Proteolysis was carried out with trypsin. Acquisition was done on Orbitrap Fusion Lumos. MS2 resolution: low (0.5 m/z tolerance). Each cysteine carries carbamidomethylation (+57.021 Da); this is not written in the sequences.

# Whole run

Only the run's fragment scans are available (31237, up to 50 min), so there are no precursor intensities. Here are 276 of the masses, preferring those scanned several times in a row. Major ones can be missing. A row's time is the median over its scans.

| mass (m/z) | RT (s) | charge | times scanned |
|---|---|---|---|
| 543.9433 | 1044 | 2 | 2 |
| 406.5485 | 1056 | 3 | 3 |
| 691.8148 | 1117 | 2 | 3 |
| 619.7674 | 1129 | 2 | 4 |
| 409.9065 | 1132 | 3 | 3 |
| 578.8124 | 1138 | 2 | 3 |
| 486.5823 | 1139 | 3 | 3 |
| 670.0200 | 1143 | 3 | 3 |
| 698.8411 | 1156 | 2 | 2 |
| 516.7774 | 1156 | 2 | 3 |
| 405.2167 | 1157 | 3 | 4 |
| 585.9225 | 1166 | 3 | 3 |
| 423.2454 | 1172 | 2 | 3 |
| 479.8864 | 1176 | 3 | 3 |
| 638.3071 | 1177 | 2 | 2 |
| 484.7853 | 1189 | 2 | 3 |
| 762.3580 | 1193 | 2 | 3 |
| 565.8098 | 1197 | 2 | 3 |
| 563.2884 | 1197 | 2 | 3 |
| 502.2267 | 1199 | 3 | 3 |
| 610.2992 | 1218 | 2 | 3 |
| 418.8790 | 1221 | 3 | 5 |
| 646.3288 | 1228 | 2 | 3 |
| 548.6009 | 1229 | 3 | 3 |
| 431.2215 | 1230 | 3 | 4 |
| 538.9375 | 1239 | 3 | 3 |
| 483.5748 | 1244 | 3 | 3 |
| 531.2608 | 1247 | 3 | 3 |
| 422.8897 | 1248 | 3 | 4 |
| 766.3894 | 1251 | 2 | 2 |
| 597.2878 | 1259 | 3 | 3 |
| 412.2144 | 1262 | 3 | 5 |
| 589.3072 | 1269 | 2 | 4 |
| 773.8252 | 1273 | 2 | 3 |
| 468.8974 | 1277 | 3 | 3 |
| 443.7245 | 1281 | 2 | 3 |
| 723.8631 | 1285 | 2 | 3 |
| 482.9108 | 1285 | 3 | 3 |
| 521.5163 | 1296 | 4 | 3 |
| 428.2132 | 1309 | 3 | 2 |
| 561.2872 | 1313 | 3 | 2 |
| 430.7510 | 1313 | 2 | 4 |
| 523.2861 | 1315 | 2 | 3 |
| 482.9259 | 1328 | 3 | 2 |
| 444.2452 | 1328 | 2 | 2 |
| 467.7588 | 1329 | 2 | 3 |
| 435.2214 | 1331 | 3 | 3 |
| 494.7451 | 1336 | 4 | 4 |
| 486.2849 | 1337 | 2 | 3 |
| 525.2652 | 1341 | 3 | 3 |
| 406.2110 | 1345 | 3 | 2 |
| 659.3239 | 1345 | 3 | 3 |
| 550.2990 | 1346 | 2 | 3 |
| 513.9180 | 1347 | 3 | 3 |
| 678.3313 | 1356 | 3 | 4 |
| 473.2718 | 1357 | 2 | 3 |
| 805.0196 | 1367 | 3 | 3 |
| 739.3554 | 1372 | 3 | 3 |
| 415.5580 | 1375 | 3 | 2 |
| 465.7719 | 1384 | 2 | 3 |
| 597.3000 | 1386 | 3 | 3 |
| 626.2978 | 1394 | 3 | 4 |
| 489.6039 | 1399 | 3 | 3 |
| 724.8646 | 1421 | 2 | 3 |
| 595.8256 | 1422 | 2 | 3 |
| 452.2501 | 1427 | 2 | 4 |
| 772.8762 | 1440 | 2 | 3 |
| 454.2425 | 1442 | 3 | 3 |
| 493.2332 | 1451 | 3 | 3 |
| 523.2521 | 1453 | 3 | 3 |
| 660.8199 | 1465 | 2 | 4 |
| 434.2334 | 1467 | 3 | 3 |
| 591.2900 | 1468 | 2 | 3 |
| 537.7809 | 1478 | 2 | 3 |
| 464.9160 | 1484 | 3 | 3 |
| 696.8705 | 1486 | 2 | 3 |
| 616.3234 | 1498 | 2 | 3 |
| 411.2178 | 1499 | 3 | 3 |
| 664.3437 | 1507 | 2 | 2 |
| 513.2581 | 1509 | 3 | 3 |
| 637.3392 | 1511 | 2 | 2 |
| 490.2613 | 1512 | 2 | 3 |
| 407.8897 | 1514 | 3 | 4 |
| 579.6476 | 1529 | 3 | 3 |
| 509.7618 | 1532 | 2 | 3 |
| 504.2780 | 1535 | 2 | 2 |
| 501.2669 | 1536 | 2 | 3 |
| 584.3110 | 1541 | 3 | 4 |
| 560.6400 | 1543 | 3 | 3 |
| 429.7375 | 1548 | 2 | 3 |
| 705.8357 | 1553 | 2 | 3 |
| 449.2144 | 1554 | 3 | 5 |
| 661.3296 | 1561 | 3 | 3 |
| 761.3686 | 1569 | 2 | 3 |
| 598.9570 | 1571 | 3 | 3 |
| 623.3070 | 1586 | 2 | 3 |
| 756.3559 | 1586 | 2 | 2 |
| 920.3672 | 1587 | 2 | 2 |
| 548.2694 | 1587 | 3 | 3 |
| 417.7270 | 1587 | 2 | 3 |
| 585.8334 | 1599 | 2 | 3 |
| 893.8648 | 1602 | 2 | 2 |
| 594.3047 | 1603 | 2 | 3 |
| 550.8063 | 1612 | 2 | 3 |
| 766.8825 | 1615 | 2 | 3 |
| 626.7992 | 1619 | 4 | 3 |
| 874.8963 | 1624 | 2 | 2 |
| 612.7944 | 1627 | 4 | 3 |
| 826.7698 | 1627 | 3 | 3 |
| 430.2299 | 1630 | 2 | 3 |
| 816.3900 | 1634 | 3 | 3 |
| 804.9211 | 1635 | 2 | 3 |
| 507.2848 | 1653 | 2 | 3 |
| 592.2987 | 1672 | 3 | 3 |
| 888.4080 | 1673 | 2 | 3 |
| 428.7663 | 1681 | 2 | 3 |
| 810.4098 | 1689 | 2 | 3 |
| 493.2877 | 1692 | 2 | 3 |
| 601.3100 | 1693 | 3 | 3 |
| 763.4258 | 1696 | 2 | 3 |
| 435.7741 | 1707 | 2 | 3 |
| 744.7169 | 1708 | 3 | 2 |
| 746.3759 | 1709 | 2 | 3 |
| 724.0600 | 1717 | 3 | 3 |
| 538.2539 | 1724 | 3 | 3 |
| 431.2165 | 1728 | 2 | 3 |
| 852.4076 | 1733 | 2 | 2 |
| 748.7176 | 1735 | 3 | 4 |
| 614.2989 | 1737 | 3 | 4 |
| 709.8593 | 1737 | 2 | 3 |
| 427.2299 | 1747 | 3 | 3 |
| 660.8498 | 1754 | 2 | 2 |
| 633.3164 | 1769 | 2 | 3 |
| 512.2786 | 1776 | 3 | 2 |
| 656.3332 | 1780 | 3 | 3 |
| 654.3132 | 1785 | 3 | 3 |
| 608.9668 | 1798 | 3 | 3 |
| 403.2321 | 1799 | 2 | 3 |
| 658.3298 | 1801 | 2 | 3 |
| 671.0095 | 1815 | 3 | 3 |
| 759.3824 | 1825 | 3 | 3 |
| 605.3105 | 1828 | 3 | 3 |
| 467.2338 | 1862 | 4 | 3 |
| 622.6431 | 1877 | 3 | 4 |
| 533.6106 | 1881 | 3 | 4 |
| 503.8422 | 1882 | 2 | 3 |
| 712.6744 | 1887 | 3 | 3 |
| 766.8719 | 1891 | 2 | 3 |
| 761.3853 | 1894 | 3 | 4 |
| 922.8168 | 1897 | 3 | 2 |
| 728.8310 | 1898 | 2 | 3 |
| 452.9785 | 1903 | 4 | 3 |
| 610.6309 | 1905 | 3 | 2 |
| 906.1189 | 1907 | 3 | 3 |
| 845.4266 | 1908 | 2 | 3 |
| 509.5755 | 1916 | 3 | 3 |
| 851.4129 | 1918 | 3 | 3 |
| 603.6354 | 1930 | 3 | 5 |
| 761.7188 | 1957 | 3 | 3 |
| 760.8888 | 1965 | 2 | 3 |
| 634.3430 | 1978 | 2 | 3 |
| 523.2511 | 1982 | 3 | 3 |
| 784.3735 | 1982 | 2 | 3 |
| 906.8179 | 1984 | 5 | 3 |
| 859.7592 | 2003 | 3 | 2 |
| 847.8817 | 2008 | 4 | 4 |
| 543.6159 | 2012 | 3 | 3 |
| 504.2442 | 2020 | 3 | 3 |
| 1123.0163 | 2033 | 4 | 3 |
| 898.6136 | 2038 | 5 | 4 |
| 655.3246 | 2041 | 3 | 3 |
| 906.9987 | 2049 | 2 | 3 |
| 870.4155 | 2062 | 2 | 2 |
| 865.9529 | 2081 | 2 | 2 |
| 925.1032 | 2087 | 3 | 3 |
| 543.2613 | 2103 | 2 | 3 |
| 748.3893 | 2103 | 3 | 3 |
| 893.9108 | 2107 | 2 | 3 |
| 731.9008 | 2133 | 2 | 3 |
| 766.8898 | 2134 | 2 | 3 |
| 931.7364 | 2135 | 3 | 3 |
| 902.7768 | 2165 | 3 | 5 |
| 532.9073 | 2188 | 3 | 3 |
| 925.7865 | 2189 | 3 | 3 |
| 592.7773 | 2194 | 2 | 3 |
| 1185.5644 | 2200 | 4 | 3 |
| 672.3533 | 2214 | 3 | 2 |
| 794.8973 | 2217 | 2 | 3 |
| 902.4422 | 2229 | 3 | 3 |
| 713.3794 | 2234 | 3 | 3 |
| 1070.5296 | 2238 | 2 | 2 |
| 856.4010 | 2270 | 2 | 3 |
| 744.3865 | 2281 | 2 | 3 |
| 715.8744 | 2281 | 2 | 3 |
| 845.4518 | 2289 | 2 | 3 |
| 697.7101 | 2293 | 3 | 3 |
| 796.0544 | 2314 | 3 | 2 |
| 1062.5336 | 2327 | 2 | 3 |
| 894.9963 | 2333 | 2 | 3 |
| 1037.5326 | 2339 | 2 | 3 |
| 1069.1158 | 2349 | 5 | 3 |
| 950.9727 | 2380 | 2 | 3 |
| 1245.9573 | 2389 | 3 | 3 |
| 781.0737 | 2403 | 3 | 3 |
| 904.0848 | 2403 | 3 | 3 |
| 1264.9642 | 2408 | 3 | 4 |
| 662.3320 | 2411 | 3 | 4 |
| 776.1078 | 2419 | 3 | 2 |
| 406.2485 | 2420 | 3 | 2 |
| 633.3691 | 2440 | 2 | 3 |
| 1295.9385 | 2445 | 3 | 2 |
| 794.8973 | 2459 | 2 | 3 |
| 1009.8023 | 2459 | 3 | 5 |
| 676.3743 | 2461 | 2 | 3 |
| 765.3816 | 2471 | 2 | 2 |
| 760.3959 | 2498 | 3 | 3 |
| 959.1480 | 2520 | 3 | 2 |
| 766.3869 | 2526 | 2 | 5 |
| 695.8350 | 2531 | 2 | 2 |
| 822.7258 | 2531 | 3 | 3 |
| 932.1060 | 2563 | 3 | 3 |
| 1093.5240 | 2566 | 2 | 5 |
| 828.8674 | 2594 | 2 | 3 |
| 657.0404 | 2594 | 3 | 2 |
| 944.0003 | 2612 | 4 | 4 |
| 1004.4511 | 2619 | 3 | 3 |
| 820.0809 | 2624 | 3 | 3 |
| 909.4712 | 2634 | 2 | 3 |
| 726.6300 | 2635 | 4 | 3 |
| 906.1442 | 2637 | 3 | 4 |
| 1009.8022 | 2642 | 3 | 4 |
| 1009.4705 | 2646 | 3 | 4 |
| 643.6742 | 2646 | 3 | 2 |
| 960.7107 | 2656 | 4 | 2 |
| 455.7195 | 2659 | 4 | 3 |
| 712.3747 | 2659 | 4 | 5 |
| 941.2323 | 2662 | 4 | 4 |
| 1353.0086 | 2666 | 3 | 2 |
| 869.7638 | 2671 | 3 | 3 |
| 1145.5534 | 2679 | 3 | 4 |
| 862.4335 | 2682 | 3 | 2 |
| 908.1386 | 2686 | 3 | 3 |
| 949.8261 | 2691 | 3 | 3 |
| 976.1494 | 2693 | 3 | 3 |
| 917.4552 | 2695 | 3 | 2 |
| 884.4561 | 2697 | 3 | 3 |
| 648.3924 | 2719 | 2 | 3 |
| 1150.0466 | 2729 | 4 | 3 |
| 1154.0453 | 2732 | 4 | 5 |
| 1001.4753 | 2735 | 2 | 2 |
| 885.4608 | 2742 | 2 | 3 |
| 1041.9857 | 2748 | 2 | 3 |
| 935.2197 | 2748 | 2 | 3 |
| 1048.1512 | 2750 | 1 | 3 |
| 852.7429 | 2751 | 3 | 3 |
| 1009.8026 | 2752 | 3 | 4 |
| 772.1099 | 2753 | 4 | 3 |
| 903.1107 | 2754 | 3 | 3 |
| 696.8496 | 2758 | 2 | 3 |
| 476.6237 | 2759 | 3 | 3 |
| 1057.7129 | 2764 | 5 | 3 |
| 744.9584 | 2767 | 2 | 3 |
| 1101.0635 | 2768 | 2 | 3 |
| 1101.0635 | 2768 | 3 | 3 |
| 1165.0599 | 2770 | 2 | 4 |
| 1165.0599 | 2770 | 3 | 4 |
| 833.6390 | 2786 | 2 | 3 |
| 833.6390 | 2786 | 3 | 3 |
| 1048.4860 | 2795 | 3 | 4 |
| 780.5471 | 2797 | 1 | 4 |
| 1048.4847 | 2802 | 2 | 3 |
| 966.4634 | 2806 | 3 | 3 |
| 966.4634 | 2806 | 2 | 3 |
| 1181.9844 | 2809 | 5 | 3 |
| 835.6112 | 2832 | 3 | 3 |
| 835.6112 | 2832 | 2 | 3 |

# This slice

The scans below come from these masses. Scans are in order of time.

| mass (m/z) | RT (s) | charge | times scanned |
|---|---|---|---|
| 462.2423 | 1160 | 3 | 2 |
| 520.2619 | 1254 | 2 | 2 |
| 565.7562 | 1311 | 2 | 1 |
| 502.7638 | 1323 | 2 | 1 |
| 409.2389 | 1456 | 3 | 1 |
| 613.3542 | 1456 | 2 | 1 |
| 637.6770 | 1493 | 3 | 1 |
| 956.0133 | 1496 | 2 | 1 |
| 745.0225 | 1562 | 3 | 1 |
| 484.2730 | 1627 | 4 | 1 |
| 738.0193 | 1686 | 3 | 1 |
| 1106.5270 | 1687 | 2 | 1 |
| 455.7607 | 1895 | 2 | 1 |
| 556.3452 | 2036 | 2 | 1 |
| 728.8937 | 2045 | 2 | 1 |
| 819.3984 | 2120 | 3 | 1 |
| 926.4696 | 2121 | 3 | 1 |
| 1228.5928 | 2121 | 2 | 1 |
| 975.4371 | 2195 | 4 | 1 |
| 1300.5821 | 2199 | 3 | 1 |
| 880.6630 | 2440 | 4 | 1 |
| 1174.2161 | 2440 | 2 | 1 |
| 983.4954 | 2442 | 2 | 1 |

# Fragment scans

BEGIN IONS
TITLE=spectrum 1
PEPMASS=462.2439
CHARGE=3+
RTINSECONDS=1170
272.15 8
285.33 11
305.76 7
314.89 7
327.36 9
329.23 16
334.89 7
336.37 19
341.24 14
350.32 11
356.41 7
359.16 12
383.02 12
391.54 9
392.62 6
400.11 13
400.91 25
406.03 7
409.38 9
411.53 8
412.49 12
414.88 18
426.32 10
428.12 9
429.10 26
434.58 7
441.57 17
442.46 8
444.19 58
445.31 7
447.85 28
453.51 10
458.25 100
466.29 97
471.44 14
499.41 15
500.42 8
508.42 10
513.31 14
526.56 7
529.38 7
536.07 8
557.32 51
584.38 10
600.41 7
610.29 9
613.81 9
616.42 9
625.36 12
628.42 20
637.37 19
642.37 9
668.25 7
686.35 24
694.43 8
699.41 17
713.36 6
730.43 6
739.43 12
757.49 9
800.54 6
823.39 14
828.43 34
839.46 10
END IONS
Annotation: no assignments
Top hit: unassigned

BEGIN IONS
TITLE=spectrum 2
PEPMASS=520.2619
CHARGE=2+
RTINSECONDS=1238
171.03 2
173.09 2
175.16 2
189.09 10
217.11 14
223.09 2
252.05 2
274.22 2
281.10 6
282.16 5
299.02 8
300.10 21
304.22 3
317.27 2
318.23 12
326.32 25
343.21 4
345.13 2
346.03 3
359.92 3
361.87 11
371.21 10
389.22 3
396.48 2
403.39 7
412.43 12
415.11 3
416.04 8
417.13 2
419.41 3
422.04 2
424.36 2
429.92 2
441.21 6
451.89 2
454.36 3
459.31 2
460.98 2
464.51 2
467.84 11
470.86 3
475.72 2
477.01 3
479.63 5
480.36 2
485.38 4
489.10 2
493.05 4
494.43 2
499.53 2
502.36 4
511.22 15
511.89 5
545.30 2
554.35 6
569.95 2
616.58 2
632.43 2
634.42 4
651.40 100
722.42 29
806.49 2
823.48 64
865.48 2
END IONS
Annotation:
y1 +R: 175.16
y2 +E: 304.22
y3 +H: 441.21
y4 +L: 554.35
y5 +P: 651.40
y5 2+: 326.32
y6 +A: 722.42
y6 2+: 361.87
y7 +T: 823.48
y7 2+: 412.43
b2 +SE: 217.11
b3 +T: 318.23
b4 +A: 389.22
b8: 865.48
y5-NH3: 634.42
y8-H2O 2+: 467.84
b3-H2O: 300.10
b4-H2O: 371.21
a2: 189.09
prec-H2O 2+: 511.22
Top hit: SETAPLHER (99%)

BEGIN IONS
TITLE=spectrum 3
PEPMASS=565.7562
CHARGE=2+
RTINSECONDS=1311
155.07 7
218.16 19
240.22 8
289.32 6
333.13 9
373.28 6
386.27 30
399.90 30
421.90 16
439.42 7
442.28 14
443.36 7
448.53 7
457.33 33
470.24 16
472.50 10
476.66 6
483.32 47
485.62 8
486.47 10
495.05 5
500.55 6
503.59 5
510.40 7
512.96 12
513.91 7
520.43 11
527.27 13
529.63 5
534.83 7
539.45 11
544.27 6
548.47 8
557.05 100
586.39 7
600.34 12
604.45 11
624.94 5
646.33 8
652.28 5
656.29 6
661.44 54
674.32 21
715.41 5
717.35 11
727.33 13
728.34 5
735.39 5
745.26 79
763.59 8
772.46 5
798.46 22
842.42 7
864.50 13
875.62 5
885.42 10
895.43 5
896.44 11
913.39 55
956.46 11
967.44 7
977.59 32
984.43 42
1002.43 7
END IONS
Annotation:
y3 +AAK: 289.32
y4 +P: 386.27
y5 +A: 457.33
y6 +F: 604.45
y7 +G: 661.44
y8 +H: 798.46
y8 2+: 399.90
b3 +CGD: 333.13
b4 +H: 470.24
b5 +G: 527.27
b6 +F: 674.32
b7 +A: 745.26
b8 +P: 842.42
b8 2+: 421.90
b10 +AA: 984.43
y6-H2O: 586.39
y9-NH3: 896.44
b6-H2O: 656.29
b7-H2O: 727.33
a4: 442.28
a6: 646.33
a7: 717.35
a9: 885.42
a10: 956.46
y2 or b2: 218.16
b9 or y9: 913.39
prec-H2O 2+: 557.05
b7-H2O 13C: 728.34
Top hit: CGDHGFAPAAK (99%)

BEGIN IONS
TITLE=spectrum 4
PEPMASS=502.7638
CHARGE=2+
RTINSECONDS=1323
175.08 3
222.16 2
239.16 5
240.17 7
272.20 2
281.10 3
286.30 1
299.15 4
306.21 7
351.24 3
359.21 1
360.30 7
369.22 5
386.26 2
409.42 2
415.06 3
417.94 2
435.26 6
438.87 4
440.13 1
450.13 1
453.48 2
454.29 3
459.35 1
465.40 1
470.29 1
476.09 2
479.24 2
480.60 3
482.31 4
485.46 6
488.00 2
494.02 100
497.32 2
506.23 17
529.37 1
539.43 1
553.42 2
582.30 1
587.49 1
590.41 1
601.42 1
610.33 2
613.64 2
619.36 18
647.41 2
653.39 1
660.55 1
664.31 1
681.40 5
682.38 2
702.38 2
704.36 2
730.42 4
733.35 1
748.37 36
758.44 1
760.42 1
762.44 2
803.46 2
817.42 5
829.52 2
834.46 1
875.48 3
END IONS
Annotation:
y1 +R: 175.08
y2 +M: 306.21
y3 +E: 435.26
y4 +A: 506.23
y5 +L: 619.36
y6 +E: 748.37
y7 2+ +K: 438.87
y6-H2O: 730.42
b2-H2O: 239.16
b2-NH3: 240.17
b3-NH3: 369.22
b4-NH3: 482.31
b6-H2O: 681.40
prec-H2O 2+: 494.02
Top hit: QKELAEMR (99%)

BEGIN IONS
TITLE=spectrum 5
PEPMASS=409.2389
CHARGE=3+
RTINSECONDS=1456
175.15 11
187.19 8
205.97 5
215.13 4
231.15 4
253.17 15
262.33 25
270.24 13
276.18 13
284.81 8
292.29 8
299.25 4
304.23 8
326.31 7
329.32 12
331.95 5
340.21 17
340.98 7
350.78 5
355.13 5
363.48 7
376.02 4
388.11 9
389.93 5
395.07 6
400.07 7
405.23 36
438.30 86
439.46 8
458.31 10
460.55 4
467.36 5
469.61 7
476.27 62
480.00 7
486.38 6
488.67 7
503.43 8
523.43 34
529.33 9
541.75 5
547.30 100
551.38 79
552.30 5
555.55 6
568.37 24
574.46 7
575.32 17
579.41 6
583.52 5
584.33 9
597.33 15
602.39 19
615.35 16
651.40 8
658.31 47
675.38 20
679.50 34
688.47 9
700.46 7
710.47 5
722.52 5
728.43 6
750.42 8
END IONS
Annotation:
y1 +R: 175.15
y2 +E: 304.23
y3 +T: 405.23
y4 +A: 476.27
y5 +A: 547.30
y6 +Q: 675.38
b2 +LR: 270.24
b4 +PA: 438.30
b5 +L: 551.38
b5 2+: 276.18
b6 +Q: 679.50
b6 2+: 340.21
b7 +A: 750.42
y3-NH3: 388.11
y4-H2O: 458.31
y5-H2O: 529.33
y6-H2O 2+: 329.32
b2-NH3: 253.17
b4 13C: 439.46
b5 13C: 552.30
Top hit: LRPALQAATER (99%)

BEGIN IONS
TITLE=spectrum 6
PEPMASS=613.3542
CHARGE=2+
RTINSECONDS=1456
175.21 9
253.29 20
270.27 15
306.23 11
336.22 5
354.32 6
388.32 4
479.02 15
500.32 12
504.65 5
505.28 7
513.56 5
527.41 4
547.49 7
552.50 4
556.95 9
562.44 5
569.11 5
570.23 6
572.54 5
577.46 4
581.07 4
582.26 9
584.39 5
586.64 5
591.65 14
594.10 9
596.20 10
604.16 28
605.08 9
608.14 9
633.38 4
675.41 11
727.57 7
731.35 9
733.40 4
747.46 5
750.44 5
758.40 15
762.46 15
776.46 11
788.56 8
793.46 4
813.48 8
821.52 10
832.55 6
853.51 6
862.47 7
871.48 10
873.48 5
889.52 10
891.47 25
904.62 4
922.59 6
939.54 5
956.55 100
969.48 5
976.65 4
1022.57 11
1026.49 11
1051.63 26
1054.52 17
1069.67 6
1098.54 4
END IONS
The same neutral mass as scan 5, at another charge and at about the same time. The peaks in common include that scan's b2, b7, y1 and y6.
Annotation:
y1 +R: 175.21
y6: 675.41
y7 +L: 788.56
y9 +PA: 956.55
y9 2+: 479.02
y10 2+ +R: 556.95
b2 +LR: 270.27
b7: 750.44
b8 +A: 821.52
b9 +T: 922.59
b10 +E: 1051.63
y9-NH3: 939.54
b2-NH3: 253.29
b7-NH3: 733.40
b9-H2O: 904.62
Top hit: LRPALQAATER (99%)

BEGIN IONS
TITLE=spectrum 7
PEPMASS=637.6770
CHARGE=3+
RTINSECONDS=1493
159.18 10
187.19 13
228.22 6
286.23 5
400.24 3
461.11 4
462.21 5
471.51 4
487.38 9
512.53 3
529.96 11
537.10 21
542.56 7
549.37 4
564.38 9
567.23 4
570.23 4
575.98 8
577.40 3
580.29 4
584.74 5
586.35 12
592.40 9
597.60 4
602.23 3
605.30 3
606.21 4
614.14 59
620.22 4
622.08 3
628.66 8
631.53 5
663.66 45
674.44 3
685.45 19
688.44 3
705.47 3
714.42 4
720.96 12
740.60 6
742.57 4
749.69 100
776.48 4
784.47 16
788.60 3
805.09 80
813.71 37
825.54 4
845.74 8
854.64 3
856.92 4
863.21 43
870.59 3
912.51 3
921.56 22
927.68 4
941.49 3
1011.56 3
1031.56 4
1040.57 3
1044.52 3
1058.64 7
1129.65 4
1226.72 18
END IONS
Annotation:
y5: 487.38
y7 +VV: 685.45
y8 +V: 784.47
y9 +H: 921.56
y10 +H: 1058.64
y10 2+: 529.96
y11 +A: 1129.65
y14 2+ +DVP: 720.96
y15 2+ +G: 749.69
y16 2+ +Q: 813.71
y17 2+ +V: 863.21
y17 3+: 575.98
y18 2+ +V: 912.51
b2 +SV: 187.19
b3 +V: 286.23
b11 2+: 564.38
y2-H2O: 228.22
a2: 159.18
y6 or b6: 586.35
y12 2+ or b12 2+: 614.14
y13 2+ or b13 2+: 663.66
y12 or b12: 1226.72
Top hit: SVVQGDVPAHHVVVGSPAR (99%)

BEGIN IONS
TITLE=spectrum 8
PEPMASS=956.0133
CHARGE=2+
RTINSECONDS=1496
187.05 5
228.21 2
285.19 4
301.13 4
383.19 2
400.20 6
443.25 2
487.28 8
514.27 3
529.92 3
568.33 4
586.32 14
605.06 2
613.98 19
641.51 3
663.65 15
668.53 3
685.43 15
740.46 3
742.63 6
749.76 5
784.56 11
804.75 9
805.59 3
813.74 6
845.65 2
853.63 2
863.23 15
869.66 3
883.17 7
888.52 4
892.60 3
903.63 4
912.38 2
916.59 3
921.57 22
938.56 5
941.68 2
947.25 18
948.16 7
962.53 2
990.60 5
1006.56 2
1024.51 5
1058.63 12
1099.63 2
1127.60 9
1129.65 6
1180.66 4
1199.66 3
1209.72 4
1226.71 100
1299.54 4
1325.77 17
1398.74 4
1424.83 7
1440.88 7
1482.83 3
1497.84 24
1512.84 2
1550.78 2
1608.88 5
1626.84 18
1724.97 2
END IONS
The same neutral mass as scan 7, in a different charge state and at about the same time. Shared peaks include that scan's b2, y5, y8, y9, y10, y10 2+, y11 and y17 2+.
Annotation:
y5: 487.28
y8 +VVV: 784.56
y9 +H: 921.57
y10 +H: 1058.63
y10 2+: 529.92
y11 +A: 1129.65
y12 +P: 1226.71
y14 +DV: 1440.88
y15 +G: 1497.84
y17 +VQ: 1724.97
y17 2+: 863.23
b2 +SV: 187.05
b9: 853.63
b10 +H: 990.60
b11 +H: 1127.60
b14 +VVV: 1424.83
y2-H2O: 228.21
y15-H2O 2+: 740.46
y16-NH3: 1608.88
y16-H2O 2+: 804.75
b16-H2O: 1550.78
a5: 443.25
a10: 962.53
a11: 1099.63
y6 or b6: 586.32
y12 2+ or b12 2+: 613.98
y13 2+ or b13 2+: 663.65
b7 or y7: 685.43
y13 or b13: 1325.77
prec-H2O 2+: 947.25
Top hit: SVVQGDVPAHHVVVGSPAR (98%)

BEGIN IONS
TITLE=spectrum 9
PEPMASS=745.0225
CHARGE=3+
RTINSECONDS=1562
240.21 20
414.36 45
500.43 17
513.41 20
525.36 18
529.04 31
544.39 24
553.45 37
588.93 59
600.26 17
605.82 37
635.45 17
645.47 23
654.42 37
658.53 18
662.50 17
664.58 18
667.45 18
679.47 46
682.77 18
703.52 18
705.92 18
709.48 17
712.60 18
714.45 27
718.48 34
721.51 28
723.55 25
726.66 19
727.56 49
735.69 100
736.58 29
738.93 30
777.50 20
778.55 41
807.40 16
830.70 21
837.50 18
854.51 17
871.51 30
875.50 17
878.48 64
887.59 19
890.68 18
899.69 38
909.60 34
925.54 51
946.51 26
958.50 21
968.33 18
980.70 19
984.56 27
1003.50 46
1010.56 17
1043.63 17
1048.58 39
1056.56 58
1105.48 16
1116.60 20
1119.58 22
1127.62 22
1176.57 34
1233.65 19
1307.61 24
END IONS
Annotation:
y4: 414.36
y6 +HQ: 679.47
y7 +V: 778.55
y8 +F: 925.54
y9 +M: 1056.56
y9 2+: 529.04
y10 +A: 1127.62
y16 2+: 899.69
y16 3+: 600.26
y17 2+ +H: 968.33
b8: 875.50
b10 +TE: 1105.48
b10 2+: 553.45
b11 +A: 1176.57
b11 2+: 588.93
b12 +M: 1307.61
b12 2+: 654.42
b14 2+ +FV: 777.50
b18 3+: 658.53
b19 2+ +L: 1043.63
y16-H2O 2+: 890.68
b12-H2O 2+: 645.47
y5-NH3 or y14 3+: 525.36
b10-H2O 2+ or a5: 544.39
b17 2+ or b9-H2O: 958.50
prec-H2O 3+: 738.93
Top hit: APEHHSESTEAMFVHQPGLK as its M+1 isotope (99%)

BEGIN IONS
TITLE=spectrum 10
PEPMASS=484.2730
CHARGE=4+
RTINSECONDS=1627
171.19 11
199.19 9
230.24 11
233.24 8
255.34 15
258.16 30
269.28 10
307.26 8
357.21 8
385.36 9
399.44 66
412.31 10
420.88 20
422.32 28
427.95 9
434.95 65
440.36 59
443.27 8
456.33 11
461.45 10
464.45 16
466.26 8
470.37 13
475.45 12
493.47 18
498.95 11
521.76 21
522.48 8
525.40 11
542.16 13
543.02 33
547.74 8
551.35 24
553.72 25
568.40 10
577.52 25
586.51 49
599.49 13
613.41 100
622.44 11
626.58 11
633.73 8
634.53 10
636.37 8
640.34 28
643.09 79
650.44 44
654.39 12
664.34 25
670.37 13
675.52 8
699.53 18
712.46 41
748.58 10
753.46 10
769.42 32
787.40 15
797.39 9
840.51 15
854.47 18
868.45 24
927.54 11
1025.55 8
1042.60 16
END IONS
Annotation:
y3 2+ +IHK: 199.19
y4 +K: 525.40
y5 +E: 654.39
y6 +V: 753.46
y7 +S: 840.51
y7 2+: 420.88
y8 +S: 927.54
y8 2+: 464.45
y9 +D: 1042.60
y9 2+: 521.76
y10 2+ +E: 586.51
y11 2+ +L: 643.09
y12 2+ +L: 699.53
b4: 440.36
b5 2+ +P: 269.28
b6 +L: 650.44
b10 2+: 547.74
b14 2+: 769.42
y5-H2O: 636.37
y9-NH3: 1025.55
y11-H2O 2+: 633.73
b4-H2O: 422.32
a6: 622.44
Top hit: RVPSPLLEDSSVEKIHK (99%)

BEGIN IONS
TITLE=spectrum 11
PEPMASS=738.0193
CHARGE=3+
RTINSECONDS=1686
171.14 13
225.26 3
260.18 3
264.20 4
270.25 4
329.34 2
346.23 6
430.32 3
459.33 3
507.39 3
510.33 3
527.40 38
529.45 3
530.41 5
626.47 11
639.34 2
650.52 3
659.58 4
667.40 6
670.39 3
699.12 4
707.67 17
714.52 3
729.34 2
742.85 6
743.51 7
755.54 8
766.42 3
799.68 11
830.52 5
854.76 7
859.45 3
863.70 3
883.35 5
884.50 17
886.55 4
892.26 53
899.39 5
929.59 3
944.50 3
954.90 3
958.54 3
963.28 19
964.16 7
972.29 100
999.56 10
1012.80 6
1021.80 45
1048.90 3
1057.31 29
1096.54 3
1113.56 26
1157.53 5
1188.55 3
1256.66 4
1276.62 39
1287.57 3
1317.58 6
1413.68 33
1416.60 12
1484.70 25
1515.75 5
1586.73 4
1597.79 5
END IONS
Annotation:
y3 +GPR: 329.34
y5 +PT: 527.40
y5 2+: 264.20
y6 +V: 626.47
y7 +E: 755.54
y8 +E: 884.50
y9 +D: 999.56
y10 +N: 1113.56
y11 +Y: 1276.62
y12 +H: 1413.68
y12 2+: 707.67
y13 +A: 1484.70
y13 2+: 742.85
y14 +I: 1597.79
y14 2+: 799.68
y15 2+ +Q: 863.70
y17 2+ +CG: 972.29
y18 2+ +V: 1021.80
y19 2+ +A: 1057.31
b2 +VA: 171.14
b3 +V: 270.25
b13 2+: 729.34
b14 +E: 1586.73
y5-NH3: 510.33
y10-NH3: 1096.54
a5: 459.33
y16 2+ or b16 2+: 892.26
y17-H2O 2+ or y17-NH3 2+: 963.28
Top hit: VAVCGQIAHYNDEEVPTGPR (99%)

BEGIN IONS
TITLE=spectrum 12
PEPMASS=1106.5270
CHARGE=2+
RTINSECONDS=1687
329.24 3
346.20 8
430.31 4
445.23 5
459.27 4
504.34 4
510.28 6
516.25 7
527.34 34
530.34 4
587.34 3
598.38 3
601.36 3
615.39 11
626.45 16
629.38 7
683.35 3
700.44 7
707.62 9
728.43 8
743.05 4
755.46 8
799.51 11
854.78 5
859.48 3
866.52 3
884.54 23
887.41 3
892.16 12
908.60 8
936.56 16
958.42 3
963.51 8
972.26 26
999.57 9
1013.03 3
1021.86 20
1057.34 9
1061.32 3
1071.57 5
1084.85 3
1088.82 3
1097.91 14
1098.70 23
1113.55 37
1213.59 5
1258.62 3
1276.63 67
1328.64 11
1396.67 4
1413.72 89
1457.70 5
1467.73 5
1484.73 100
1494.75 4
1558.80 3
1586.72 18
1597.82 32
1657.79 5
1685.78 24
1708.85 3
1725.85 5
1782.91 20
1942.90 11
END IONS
Same neutral mass as scan 11, at another charge and at about the same time. Recurring here: scan 11's y12, y12 2+, y13, y13 2+, y14, y17 2+, y18 2+ and y19 2+.
Annotation:
y3 +GPR: 329.24
y5 +PT: 527.34
y6 +V: 626.45
y7 +E: 755.46
y8 +E: 884.54
y9 +D: 999.57
y10 +N: 1113.55
y11 +Y: 1276.63
y12 +H: 1413.72
y12 2+: 707.62
y13 +A: 1484.73
y13 2+: 743.05
y14 +I: 1597.82
y15 +Q: 1725.85
y17 +CG: 1942.90
y17 2+: 972.26
y18 2+ +V: 1021.86
y19 2+ +A: 1057.34
b6: 615.39
b7 +I: 728.43
b8 +A: 799.51
b9 +H: 936.56
b11 +YN: 1213.59
b12 +D: 1328.64
b13 +E: 1457.70
b14 +E: 1586.72
b15 +V: 1685.78
y5-NH3: 510.28
y8-H2O: 866.52
y11-H2O: 1258.62
y12-NH3: 1396.67
y13-NH3: 1467.73
y15-NH3: 1708.85
b6-NH3: 598.38
a5: 459.27
a6: 587.34
a7: 700.44
a9: 908.60
a10: 1071.57
a14: 1558.80
a15: 1657.79
y16 2+ or b16 2+: 892.16
y16 or b16: 1782.91
prec-H2O 2+: 1097.91
Top hit: VAVCGQIAHYNDEEVPTGPR (99%)

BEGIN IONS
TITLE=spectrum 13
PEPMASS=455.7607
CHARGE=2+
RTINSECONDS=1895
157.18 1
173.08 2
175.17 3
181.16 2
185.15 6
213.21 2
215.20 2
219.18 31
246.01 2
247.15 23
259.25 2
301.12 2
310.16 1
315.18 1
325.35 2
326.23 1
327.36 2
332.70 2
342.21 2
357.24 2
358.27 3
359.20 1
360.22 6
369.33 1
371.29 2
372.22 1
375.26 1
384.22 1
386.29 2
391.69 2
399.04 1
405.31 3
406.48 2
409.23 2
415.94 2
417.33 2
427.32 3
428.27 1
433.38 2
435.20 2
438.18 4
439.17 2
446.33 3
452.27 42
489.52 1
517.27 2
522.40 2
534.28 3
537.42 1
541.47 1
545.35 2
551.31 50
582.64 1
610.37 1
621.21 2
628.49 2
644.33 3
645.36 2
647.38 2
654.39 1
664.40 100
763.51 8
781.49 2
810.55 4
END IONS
Annotation:
y1 +R: 175.17
y4 +GYG: 452.27
y5 +V: 551.31
y6 +I: 664.40
y6 2+: 332.70
y7 +V: 763.51
b2 +FV: 247.15
b3 +I: 360.22
y2-NH3: 215.20
y4-NH3: 435.20
y5-NH3: 534.28
y6-NH3: 647.38
a2: 219.18
Top hit: FVIVGYGR (99%)

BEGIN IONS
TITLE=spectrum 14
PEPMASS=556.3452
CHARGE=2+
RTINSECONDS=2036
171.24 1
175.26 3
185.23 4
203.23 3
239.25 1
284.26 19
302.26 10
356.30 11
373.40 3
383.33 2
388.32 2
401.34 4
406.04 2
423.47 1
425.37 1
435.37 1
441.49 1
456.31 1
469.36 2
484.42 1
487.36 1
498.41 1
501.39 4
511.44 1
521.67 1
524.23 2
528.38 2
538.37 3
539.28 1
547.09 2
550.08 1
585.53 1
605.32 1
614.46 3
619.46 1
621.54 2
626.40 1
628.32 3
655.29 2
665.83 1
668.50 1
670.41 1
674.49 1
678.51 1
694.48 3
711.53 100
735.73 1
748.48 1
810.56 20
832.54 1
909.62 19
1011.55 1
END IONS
Annotation:
y4: 501.39
y5 +L: 614.46
y6 +P: 711.53
y6 2+: 356.30
y7 +V: 810.56
y8 +V: 909.62
b2 +TT: 203.23
b3 +V: 302.26
b4 +V: 401.34
y6-NH3: 694.48
b2-H2O: 185.23
b3-H2O: 284.26
a4: 373.40
Top hit: TTVVPLLVNR (99%)

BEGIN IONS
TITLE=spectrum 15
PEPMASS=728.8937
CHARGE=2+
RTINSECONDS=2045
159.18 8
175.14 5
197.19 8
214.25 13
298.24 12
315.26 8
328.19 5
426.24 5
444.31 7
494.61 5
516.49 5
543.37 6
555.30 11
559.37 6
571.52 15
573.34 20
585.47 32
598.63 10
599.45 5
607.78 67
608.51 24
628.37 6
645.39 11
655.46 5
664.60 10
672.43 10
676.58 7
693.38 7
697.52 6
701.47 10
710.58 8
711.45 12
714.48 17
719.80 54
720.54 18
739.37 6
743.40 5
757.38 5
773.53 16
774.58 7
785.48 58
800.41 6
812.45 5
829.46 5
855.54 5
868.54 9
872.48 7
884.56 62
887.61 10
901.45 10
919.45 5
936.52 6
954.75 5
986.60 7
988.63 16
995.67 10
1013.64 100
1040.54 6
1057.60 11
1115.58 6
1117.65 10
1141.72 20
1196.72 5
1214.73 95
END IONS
Annotation:
y1 +R: 175.14
y5: 585.47
y6 +E: 714.48
y7 +A: 785.48
y8 +V: 884.56
y9 +E: 1013.64
y10 +K: 1141.72
y10 2+: 571.52
y11 2+ +W: 664.60
b3 +[+42.0106]-SWK: 444.31
b4 +E: 573.34
b5 +V: 672.43
b6 +A: 743.40
b7 +E: 872.48
y6-NH3: 697.52
y9-H2O: 995.67
b2-H2O: 298.24
b3-H2O: 426.24
b4-H2O: 555.30
b7-NH3: 855.54
a9: 1040.54
prec-H2O 2+: 719.80
immonium W: 159.18
Top hit: [+42.0106]-SWKEVAEPVLTR (99%)

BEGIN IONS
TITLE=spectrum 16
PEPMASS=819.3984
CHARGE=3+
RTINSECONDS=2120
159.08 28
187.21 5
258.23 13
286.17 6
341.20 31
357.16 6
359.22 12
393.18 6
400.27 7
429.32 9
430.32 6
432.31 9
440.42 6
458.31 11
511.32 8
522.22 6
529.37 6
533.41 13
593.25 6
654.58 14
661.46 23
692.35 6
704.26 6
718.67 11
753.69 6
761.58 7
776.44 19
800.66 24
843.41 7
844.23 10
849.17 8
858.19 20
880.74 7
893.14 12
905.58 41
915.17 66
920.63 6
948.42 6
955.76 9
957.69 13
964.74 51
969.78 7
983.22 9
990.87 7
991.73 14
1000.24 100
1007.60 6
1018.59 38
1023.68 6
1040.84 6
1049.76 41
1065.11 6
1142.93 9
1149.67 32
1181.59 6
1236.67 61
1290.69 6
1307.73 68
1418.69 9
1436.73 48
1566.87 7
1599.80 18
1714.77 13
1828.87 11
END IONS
Annotation:
y4: 432.31
y5 +T: 533.41
y6 +K: 661.46
y11: 1236.67
y12 +A: 1307.73
y12 2+: 654.58
y13 +E: 1436.73
y13 2+: 718.67
y14 +Y: 1599.80
y14 2+: 800.66
y15 +D: 1714.77
y15 2+: 858.19
y16 +N: 1828.87
y16 2+: 915.17
y17 2+ +V: 964.74
y18 2+ +A: 1000.24
y19 2+ +V: 1049.76
y20 2+ +W: 1142.93
b3 +ATW: 359.22
b4 +V: 458.31
b5 +A: 529.37
b8 2+ +VND: 429.32
b10 +YE: 1149.67
y12-NH3: 1290.69
y13-H2O: 1418.69
y15-H2O 2+: 849.17
y17-H2O 2+: 955.76
b3-H2O: 341.20
b4-H2O: 440.42
b5-H2O: 511.32
immonium W: 159.08
Top hit: ATWVAVNDYEAGM[+15.9949]LEEKTGLSR (99%)

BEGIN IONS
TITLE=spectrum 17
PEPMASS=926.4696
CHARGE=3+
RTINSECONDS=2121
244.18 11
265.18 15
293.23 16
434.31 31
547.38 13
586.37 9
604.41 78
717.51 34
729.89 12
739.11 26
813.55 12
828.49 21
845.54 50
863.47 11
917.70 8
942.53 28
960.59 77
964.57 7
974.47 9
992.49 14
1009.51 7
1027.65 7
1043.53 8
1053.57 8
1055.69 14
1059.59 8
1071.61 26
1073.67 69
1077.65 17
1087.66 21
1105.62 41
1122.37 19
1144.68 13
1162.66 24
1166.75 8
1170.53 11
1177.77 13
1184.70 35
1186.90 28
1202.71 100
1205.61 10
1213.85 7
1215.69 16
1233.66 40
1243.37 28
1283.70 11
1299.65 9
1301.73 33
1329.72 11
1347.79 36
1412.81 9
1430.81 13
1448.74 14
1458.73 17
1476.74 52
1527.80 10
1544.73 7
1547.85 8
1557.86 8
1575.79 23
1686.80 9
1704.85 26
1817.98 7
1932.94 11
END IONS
Annotation:
y4: 434.31
y5 +I: 547.38
y6 +G: 604.41
y7 +L: 717.51
y8 +Q: 845.54
y9 +D: 960.59
y10 +L: 1073.67
y11 +E: 1202.71
y12 +V: 1301.73
y13 +E: 1430.81
y14 +N: 1544.73
y20 2+: 1071.61
y21 2+ +T: 1122.37
y22 2+ +E: 1186.90
y23 2+ +I: 1243.37
b2 +EY: 293.23
b7: 863.47
b8 +E: 992.49
b9 +L: 1105.62
b10 +G: 1162.66
b11 +A: 1233.66
b12 +N: 1347.79
b13 +E: 1476.74
b13 2+: 739.11
b14 +V: 1575.79
b15 +E: 1704.85
b16 +L: 1817.98
b17 +D: 1932.94
y6-H2O: 586.37
y9-H2O: 942.53
y10-H2O: 1055.69
y11-H2O: 1184.70
y13-H2O: 1412.81
y14-NH3: 1527.80
y22-H2O 2+: 1177.77
b8-H2O: 974.47
b10-H2O: 1144.68
b11-H2O: 1215.69
b12-H2O: 1329.72
b13-H2O: 1458.73
b13-H2O 2+: 729.89
b14-H2O: 1557.86
b15-H2O: 1686.80
a2: 265.18
a8: 964.57
a9: 1077.65
b19 2+ or b9-H2O: 1087.66
Top hit: EYIETARELGANEVELDQLGIGTTR (99%)

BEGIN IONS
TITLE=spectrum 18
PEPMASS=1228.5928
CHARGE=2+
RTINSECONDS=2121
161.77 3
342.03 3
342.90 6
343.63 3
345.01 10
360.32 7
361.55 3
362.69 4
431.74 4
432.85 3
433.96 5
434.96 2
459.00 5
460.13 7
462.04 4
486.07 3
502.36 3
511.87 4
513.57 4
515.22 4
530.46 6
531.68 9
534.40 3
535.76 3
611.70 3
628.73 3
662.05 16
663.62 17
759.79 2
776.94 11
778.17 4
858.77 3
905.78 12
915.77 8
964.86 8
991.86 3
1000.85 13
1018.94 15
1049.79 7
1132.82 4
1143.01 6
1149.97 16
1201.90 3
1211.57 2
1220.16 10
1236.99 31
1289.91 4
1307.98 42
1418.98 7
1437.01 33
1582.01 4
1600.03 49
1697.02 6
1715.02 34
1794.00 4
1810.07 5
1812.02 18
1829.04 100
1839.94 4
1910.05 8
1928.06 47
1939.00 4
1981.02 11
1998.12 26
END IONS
The same neutral mass as scan 16, at another charge and at about the same time. Recurring here: that scan's y12, y13, y14, y15, y16, y17 2+, y19 2+ and y20 2+.
Annotation:
y11: 1236.99
y12 +A: 1307.98
y13 +E: 1437.01
y14 +Y: 1600.03
y15 +D: 1715.02
y16 +N: 1829.04
y17 +V: 1928.06
y17 2+: 964.86
y19 2+ +VA: 1049.79
y20 2+ +W: 1143.01
b6: 628.73
b10: 1149.97
y12-H2O: 1289.91
y13-H2O: 1418.98
y14-H2O: 1582.01
y15-H2O: 1697.02
y16-NH3: 1812.02
y17-H2O: 1910.05
y18-H2O: 1981.02
b10-NH3: 1132.82
Top hit: ATWVAVNDYEAGM[+15.9949]LEEKTGLSR (90%)

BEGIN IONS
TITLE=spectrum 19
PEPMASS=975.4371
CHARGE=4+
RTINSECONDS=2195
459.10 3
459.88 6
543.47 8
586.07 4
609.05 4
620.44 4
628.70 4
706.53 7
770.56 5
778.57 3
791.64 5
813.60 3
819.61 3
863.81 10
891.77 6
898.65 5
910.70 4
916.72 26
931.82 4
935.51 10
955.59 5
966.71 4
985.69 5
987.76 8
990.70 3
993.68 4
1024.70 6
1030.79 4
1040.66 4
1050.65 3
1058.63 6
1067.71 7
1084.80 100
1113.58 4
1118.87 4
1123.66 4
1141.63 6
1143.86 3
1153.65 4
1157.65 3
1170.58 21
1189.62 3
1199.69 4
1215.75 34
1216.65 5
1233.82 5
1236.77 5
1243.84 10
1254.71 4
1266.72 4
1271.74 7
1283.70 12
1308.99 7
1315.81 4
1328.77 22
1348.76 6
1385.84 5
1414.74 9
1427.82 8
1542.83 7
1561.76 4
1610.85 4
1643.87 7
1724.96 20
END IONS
Annotation:
y5: 706.53
y6 +I: 819.61
y7 +P: 916.72
y9 +PA: 1084.80
y10 +M: 1215.75
y11 +L: 1328.77
y12 +V: 1427.82
y13 +D: 1542.83
y14 +T: 1643.87
b11: 1113.58
b12 +G: 1170.58
b13 +L: 1283.70
b14 +M: 1414.74
b15 +F: 1561.76
b23 2+: 1236.77
y9-NH3: 1067.71
b13-NH3: 1266.72
y10 13C: 1216.65
Top hit: SKPEDQGAGDQGLMFGYACNETDVLMPAPICYAHR (98%)

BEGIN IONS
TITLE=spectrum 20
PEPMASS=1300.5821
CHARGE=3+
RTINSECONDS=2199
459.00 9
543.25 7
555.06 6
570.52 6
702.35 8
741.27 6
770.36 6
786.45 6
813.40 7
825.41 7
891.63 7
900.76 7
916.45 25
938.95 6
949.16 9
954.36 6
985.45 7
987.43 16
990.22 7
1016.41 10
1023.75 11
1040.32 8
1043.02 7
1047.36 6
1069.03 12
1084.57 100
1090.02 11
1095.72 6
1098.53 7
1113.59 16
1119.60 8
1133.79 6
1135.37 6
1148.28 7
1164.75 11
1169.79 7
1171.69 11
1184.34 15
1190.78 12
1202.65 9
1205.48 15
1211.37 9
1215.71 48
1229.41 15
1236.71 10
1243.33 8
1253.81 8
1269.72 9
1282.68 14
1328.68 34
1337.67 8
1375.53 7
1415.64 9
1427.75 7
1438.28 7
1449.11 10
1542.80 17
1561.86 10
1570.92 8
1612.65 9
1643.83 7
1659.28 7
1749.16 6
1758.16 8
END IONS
Annotation:
y7: 916.45
y7 2+: 459.00
y8 +A: 987.43
y9 +P: 1084.57
y10 +M: 1215.71
y11 +L: 1328.68
y12 +V: 1427.75
y13 +D: 1542.80
y14 +T: 1643.83
y20 2+: 1169.79
y21 2+ +F: 1243.33
b8: 813.40
b10 +GD: 985.45
b11 +Q: 1113.59
b15: 1561.86
b17 2+ +GY: 891.63
b23 2+: 1236.71
b21-H2O 2+: 1119.60
y17 2+ or y27-H2O 3+: 1023.75
Top hit: SKPEDQGAGDQGLMFGYACNETDVLMPAPICYAHR as its M+1 isotope (90%)

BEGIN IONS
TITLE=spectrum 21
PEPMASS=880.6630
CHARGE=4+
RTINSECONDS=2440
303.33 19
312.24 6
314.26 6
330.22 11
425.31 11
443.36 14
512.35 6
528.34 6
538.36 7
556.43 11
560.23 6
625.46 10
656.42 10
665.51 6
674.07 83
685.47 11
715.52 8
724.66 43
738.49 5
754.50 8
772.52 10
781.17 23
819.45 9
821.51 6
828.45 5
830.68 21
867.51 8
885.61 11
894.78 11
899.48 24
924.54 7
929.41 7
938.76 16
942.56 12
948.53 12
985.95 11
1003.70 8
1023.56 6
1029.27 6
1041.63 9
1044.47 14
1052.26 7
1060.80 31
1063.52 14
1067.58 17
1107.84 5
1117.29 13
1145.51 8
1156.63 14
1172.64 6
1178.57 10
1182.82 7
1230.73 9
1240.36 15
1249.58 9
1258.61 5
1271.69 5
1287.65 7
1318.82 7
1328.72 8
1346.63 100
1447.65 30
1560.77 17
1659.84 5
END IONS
Annotation:
y2 +KR: 303.33
y5 +HTD: 656.42
y6 +Y: 819.45
y7 +E: 948.53
y8 +D: 1063.52
y9 +D: 1178.57
y10 +A: 1249.58
y10 2+: 625.46
y11 +P: 1346.63
y11 2+: 674.07
y12 +T: 1447.65
y12 2+: 724.66
y13 +L: 1560.77
y13 2+: 781.17
y14 +V: 1659.84
y14 2+: 830.68
y16 2+ +SE: 938.76
y18 2+ +DE: 1060.80
y19 2+ +I: 1117.29
y20 2+ +M: 1182.82
y21 2+ +D: 1240.36
b3 +EAE: 330.22
b4 +I: 443.36
b5 +L: 556.43
b6 +E: 685.47
b7 +S: 772.52
b8 +L: 885.61
b9 +G: 942.56
b10 +V: 1041.63
b11 +D: 1156.63
b12 +M: 1287.65
y11-H2O: 1328.72
y16-H2O 2+: 929.41
b3-H2O: 312.24
b4-H2O: 425.31
b5-H2O: 538.36
b7-H2O: 754.50
b8-H2O: 867.51
b9-H2O: 924.54
b10-H2O: 1023.56
a5: 528.34
Top hit: EAEILESLGVDMIDESEVLTPADDEYHTDKR (99%)

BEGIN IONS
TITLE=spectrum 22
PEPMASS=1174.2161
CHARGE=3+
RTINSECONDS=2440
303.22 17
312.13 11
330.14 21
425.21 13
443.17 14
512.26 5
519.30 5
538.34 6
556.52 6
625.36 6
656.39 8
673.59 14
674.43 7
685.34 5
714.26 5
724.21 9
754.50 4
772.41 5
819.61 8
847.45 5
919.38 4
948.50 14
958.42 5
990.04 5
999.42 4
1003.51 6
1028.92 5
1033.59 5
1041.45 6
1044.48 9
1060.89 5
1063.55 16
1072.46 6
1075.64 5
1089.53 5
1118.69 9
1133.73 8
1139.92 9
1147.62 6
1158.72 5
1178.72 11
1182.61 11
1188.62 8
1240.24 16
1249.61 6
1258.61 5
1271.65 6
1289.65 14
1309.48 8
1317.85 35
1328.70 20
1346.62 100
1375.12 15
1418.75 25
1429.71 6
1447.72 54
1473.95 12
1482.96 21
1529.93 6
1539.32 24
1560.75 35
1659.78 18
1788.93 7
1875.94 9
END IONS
Annotation:
y2 +KR: 303.22
y4 +TD: 519.30
y5 +H: 656.39
y7 +EY: 948.50
y8 +D: 1063.55
y9 +D: 1178.72
y10 +A: 1249.61
y10 2+: 625.36
y11 +P: 1346.62
y12 +T: 1447.72
y12 2+: 724.21
y13 +L: 1560.75
y14 +V: 1659.78
y15 +E: 1788.93
y16 +S: 1875.94
y20 2+: 1182.61
y21 2+ +D: 1240.24
y22 2+ +V: 1289.65
y23 2+ +G: 1317.85
y24 2+ +L: 1375.12
y26 2+ +ES: 1482.96
y27 2+ +L: 1539.32
b3 +EAE: 330.14
b4 +I: 443.17
b6 +LE: 685.34
b7 +S: 772.41
b10 +LGV: 1041.45
y11-H2O: 1328.70
y12-H2O: 1429.71
b3-H2O: 312.13
b4-H2O: 425.21
b5-H2O: 538.34
b7-H2O: 754.50
Top hit: EAEILESLGVDMIDESEVLTPADDEYHTDKR as its M+1 isotope (99%)

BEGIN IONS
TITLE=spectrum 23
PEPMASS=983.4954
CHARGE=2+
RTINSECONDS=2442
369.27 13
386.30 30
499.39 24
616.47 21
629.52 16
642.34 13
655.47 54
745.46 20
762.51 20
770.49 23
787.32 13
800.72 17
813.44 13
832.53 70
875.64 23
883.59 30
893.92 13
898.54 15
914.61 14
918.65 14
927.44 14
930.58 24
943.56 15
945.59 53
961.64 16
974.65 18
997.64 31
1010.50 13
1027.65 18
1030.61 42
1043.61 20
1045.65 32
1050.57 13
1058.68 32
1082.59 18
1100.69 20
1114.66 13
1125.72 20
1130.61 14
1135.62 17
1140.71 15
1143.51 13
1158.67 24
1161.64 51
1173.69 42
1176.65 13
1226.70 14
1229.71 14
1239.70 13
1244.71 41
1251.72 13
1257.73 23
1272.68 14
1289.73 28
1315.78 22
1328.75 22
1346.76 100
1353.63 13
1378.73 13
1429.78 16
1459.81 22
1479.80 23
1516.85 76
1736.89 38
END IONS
Annotation:
y3 +PNR: 386.30
y4 +L: 499.39
y6 +GV: 655.47
y7 +D: 770.49
y8 +L: 883.59
y9 +F: 1030.61
y10 +M: 1161.64
y11 +Q: 1289.73
y12 +G: 1346.76
y13 +L: 1459.81
y14 +G: 1516.85
y16 +GY: 1736.89
y3-NH3: 369.27
y11-NH3: 1272.68
y12-H2O: 1328.75
prec-H2O 2+: 974.65
Top hit: TQGYGLGQMFLDGVLPNR (99%)

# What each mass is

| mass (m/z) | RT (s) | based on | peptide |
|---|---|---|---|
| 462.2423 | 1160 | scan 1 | no label |
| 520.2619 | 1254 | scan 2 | SETAPLHER |
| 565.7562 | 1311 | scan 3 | CGDHGFAPAAK |
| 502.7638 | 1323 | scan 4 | QKELAEMR |
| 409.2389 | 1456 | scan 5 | LRPALQAATER |
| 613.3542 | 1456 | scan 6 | LRPALQAATER |
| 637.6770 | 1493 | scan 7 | SVVQGDVPAHHVVVGSPAR |
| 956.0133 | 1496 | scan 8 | SVVQGDVPAHHVVVGSPAR |
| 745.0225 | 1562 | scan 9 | APEHHSESTEAMFVHQPGLK as its M+1 isotope |
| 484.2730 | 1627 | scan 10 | RVPSPLLEDSSVEKIHK |
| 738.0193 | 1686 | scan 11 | VAVCGQIAHYNDEEVPTGPR |
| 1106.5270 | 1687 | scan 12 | VAVCGQIAHYNDEEVPTGPR |
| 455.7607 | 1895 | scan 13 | FVIVGYGR |
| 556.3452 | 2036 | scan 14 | TTVVPLLVNR |
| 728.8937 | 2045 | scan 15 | [+42.0106]-SWKEVAEPVLTR |
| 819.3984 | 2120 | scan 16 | ATWVAVNDYEAGM[+15.9949]LEEKTGLSR |
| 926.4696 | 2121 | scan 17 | EYIETARELGANEVELDQLGIGTTR |
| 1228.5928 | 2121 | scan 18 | ATWVAVNDYEAGM[+15.9949]LEEKTGLSR |
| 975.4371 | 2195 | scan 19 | SKPEDQGAGDQGLMFGYACNETDVLMPAPICYAHR |
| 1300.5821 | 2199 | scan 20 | SKPEDQGAGDQGLMFGYACNETDVLMPAPICYAHR as its M+1 isotope |
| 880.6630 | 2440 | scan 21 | EAEILESLGVDMIDESEVLTPADDEYHTDKR |
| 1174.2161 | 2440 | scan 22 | EAEILESLGVDMIDESEVLTPADDEYHTDKR as its M+1 isotope |
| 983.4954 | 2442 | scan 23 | TQGYGLGQMFLDGVLPNR |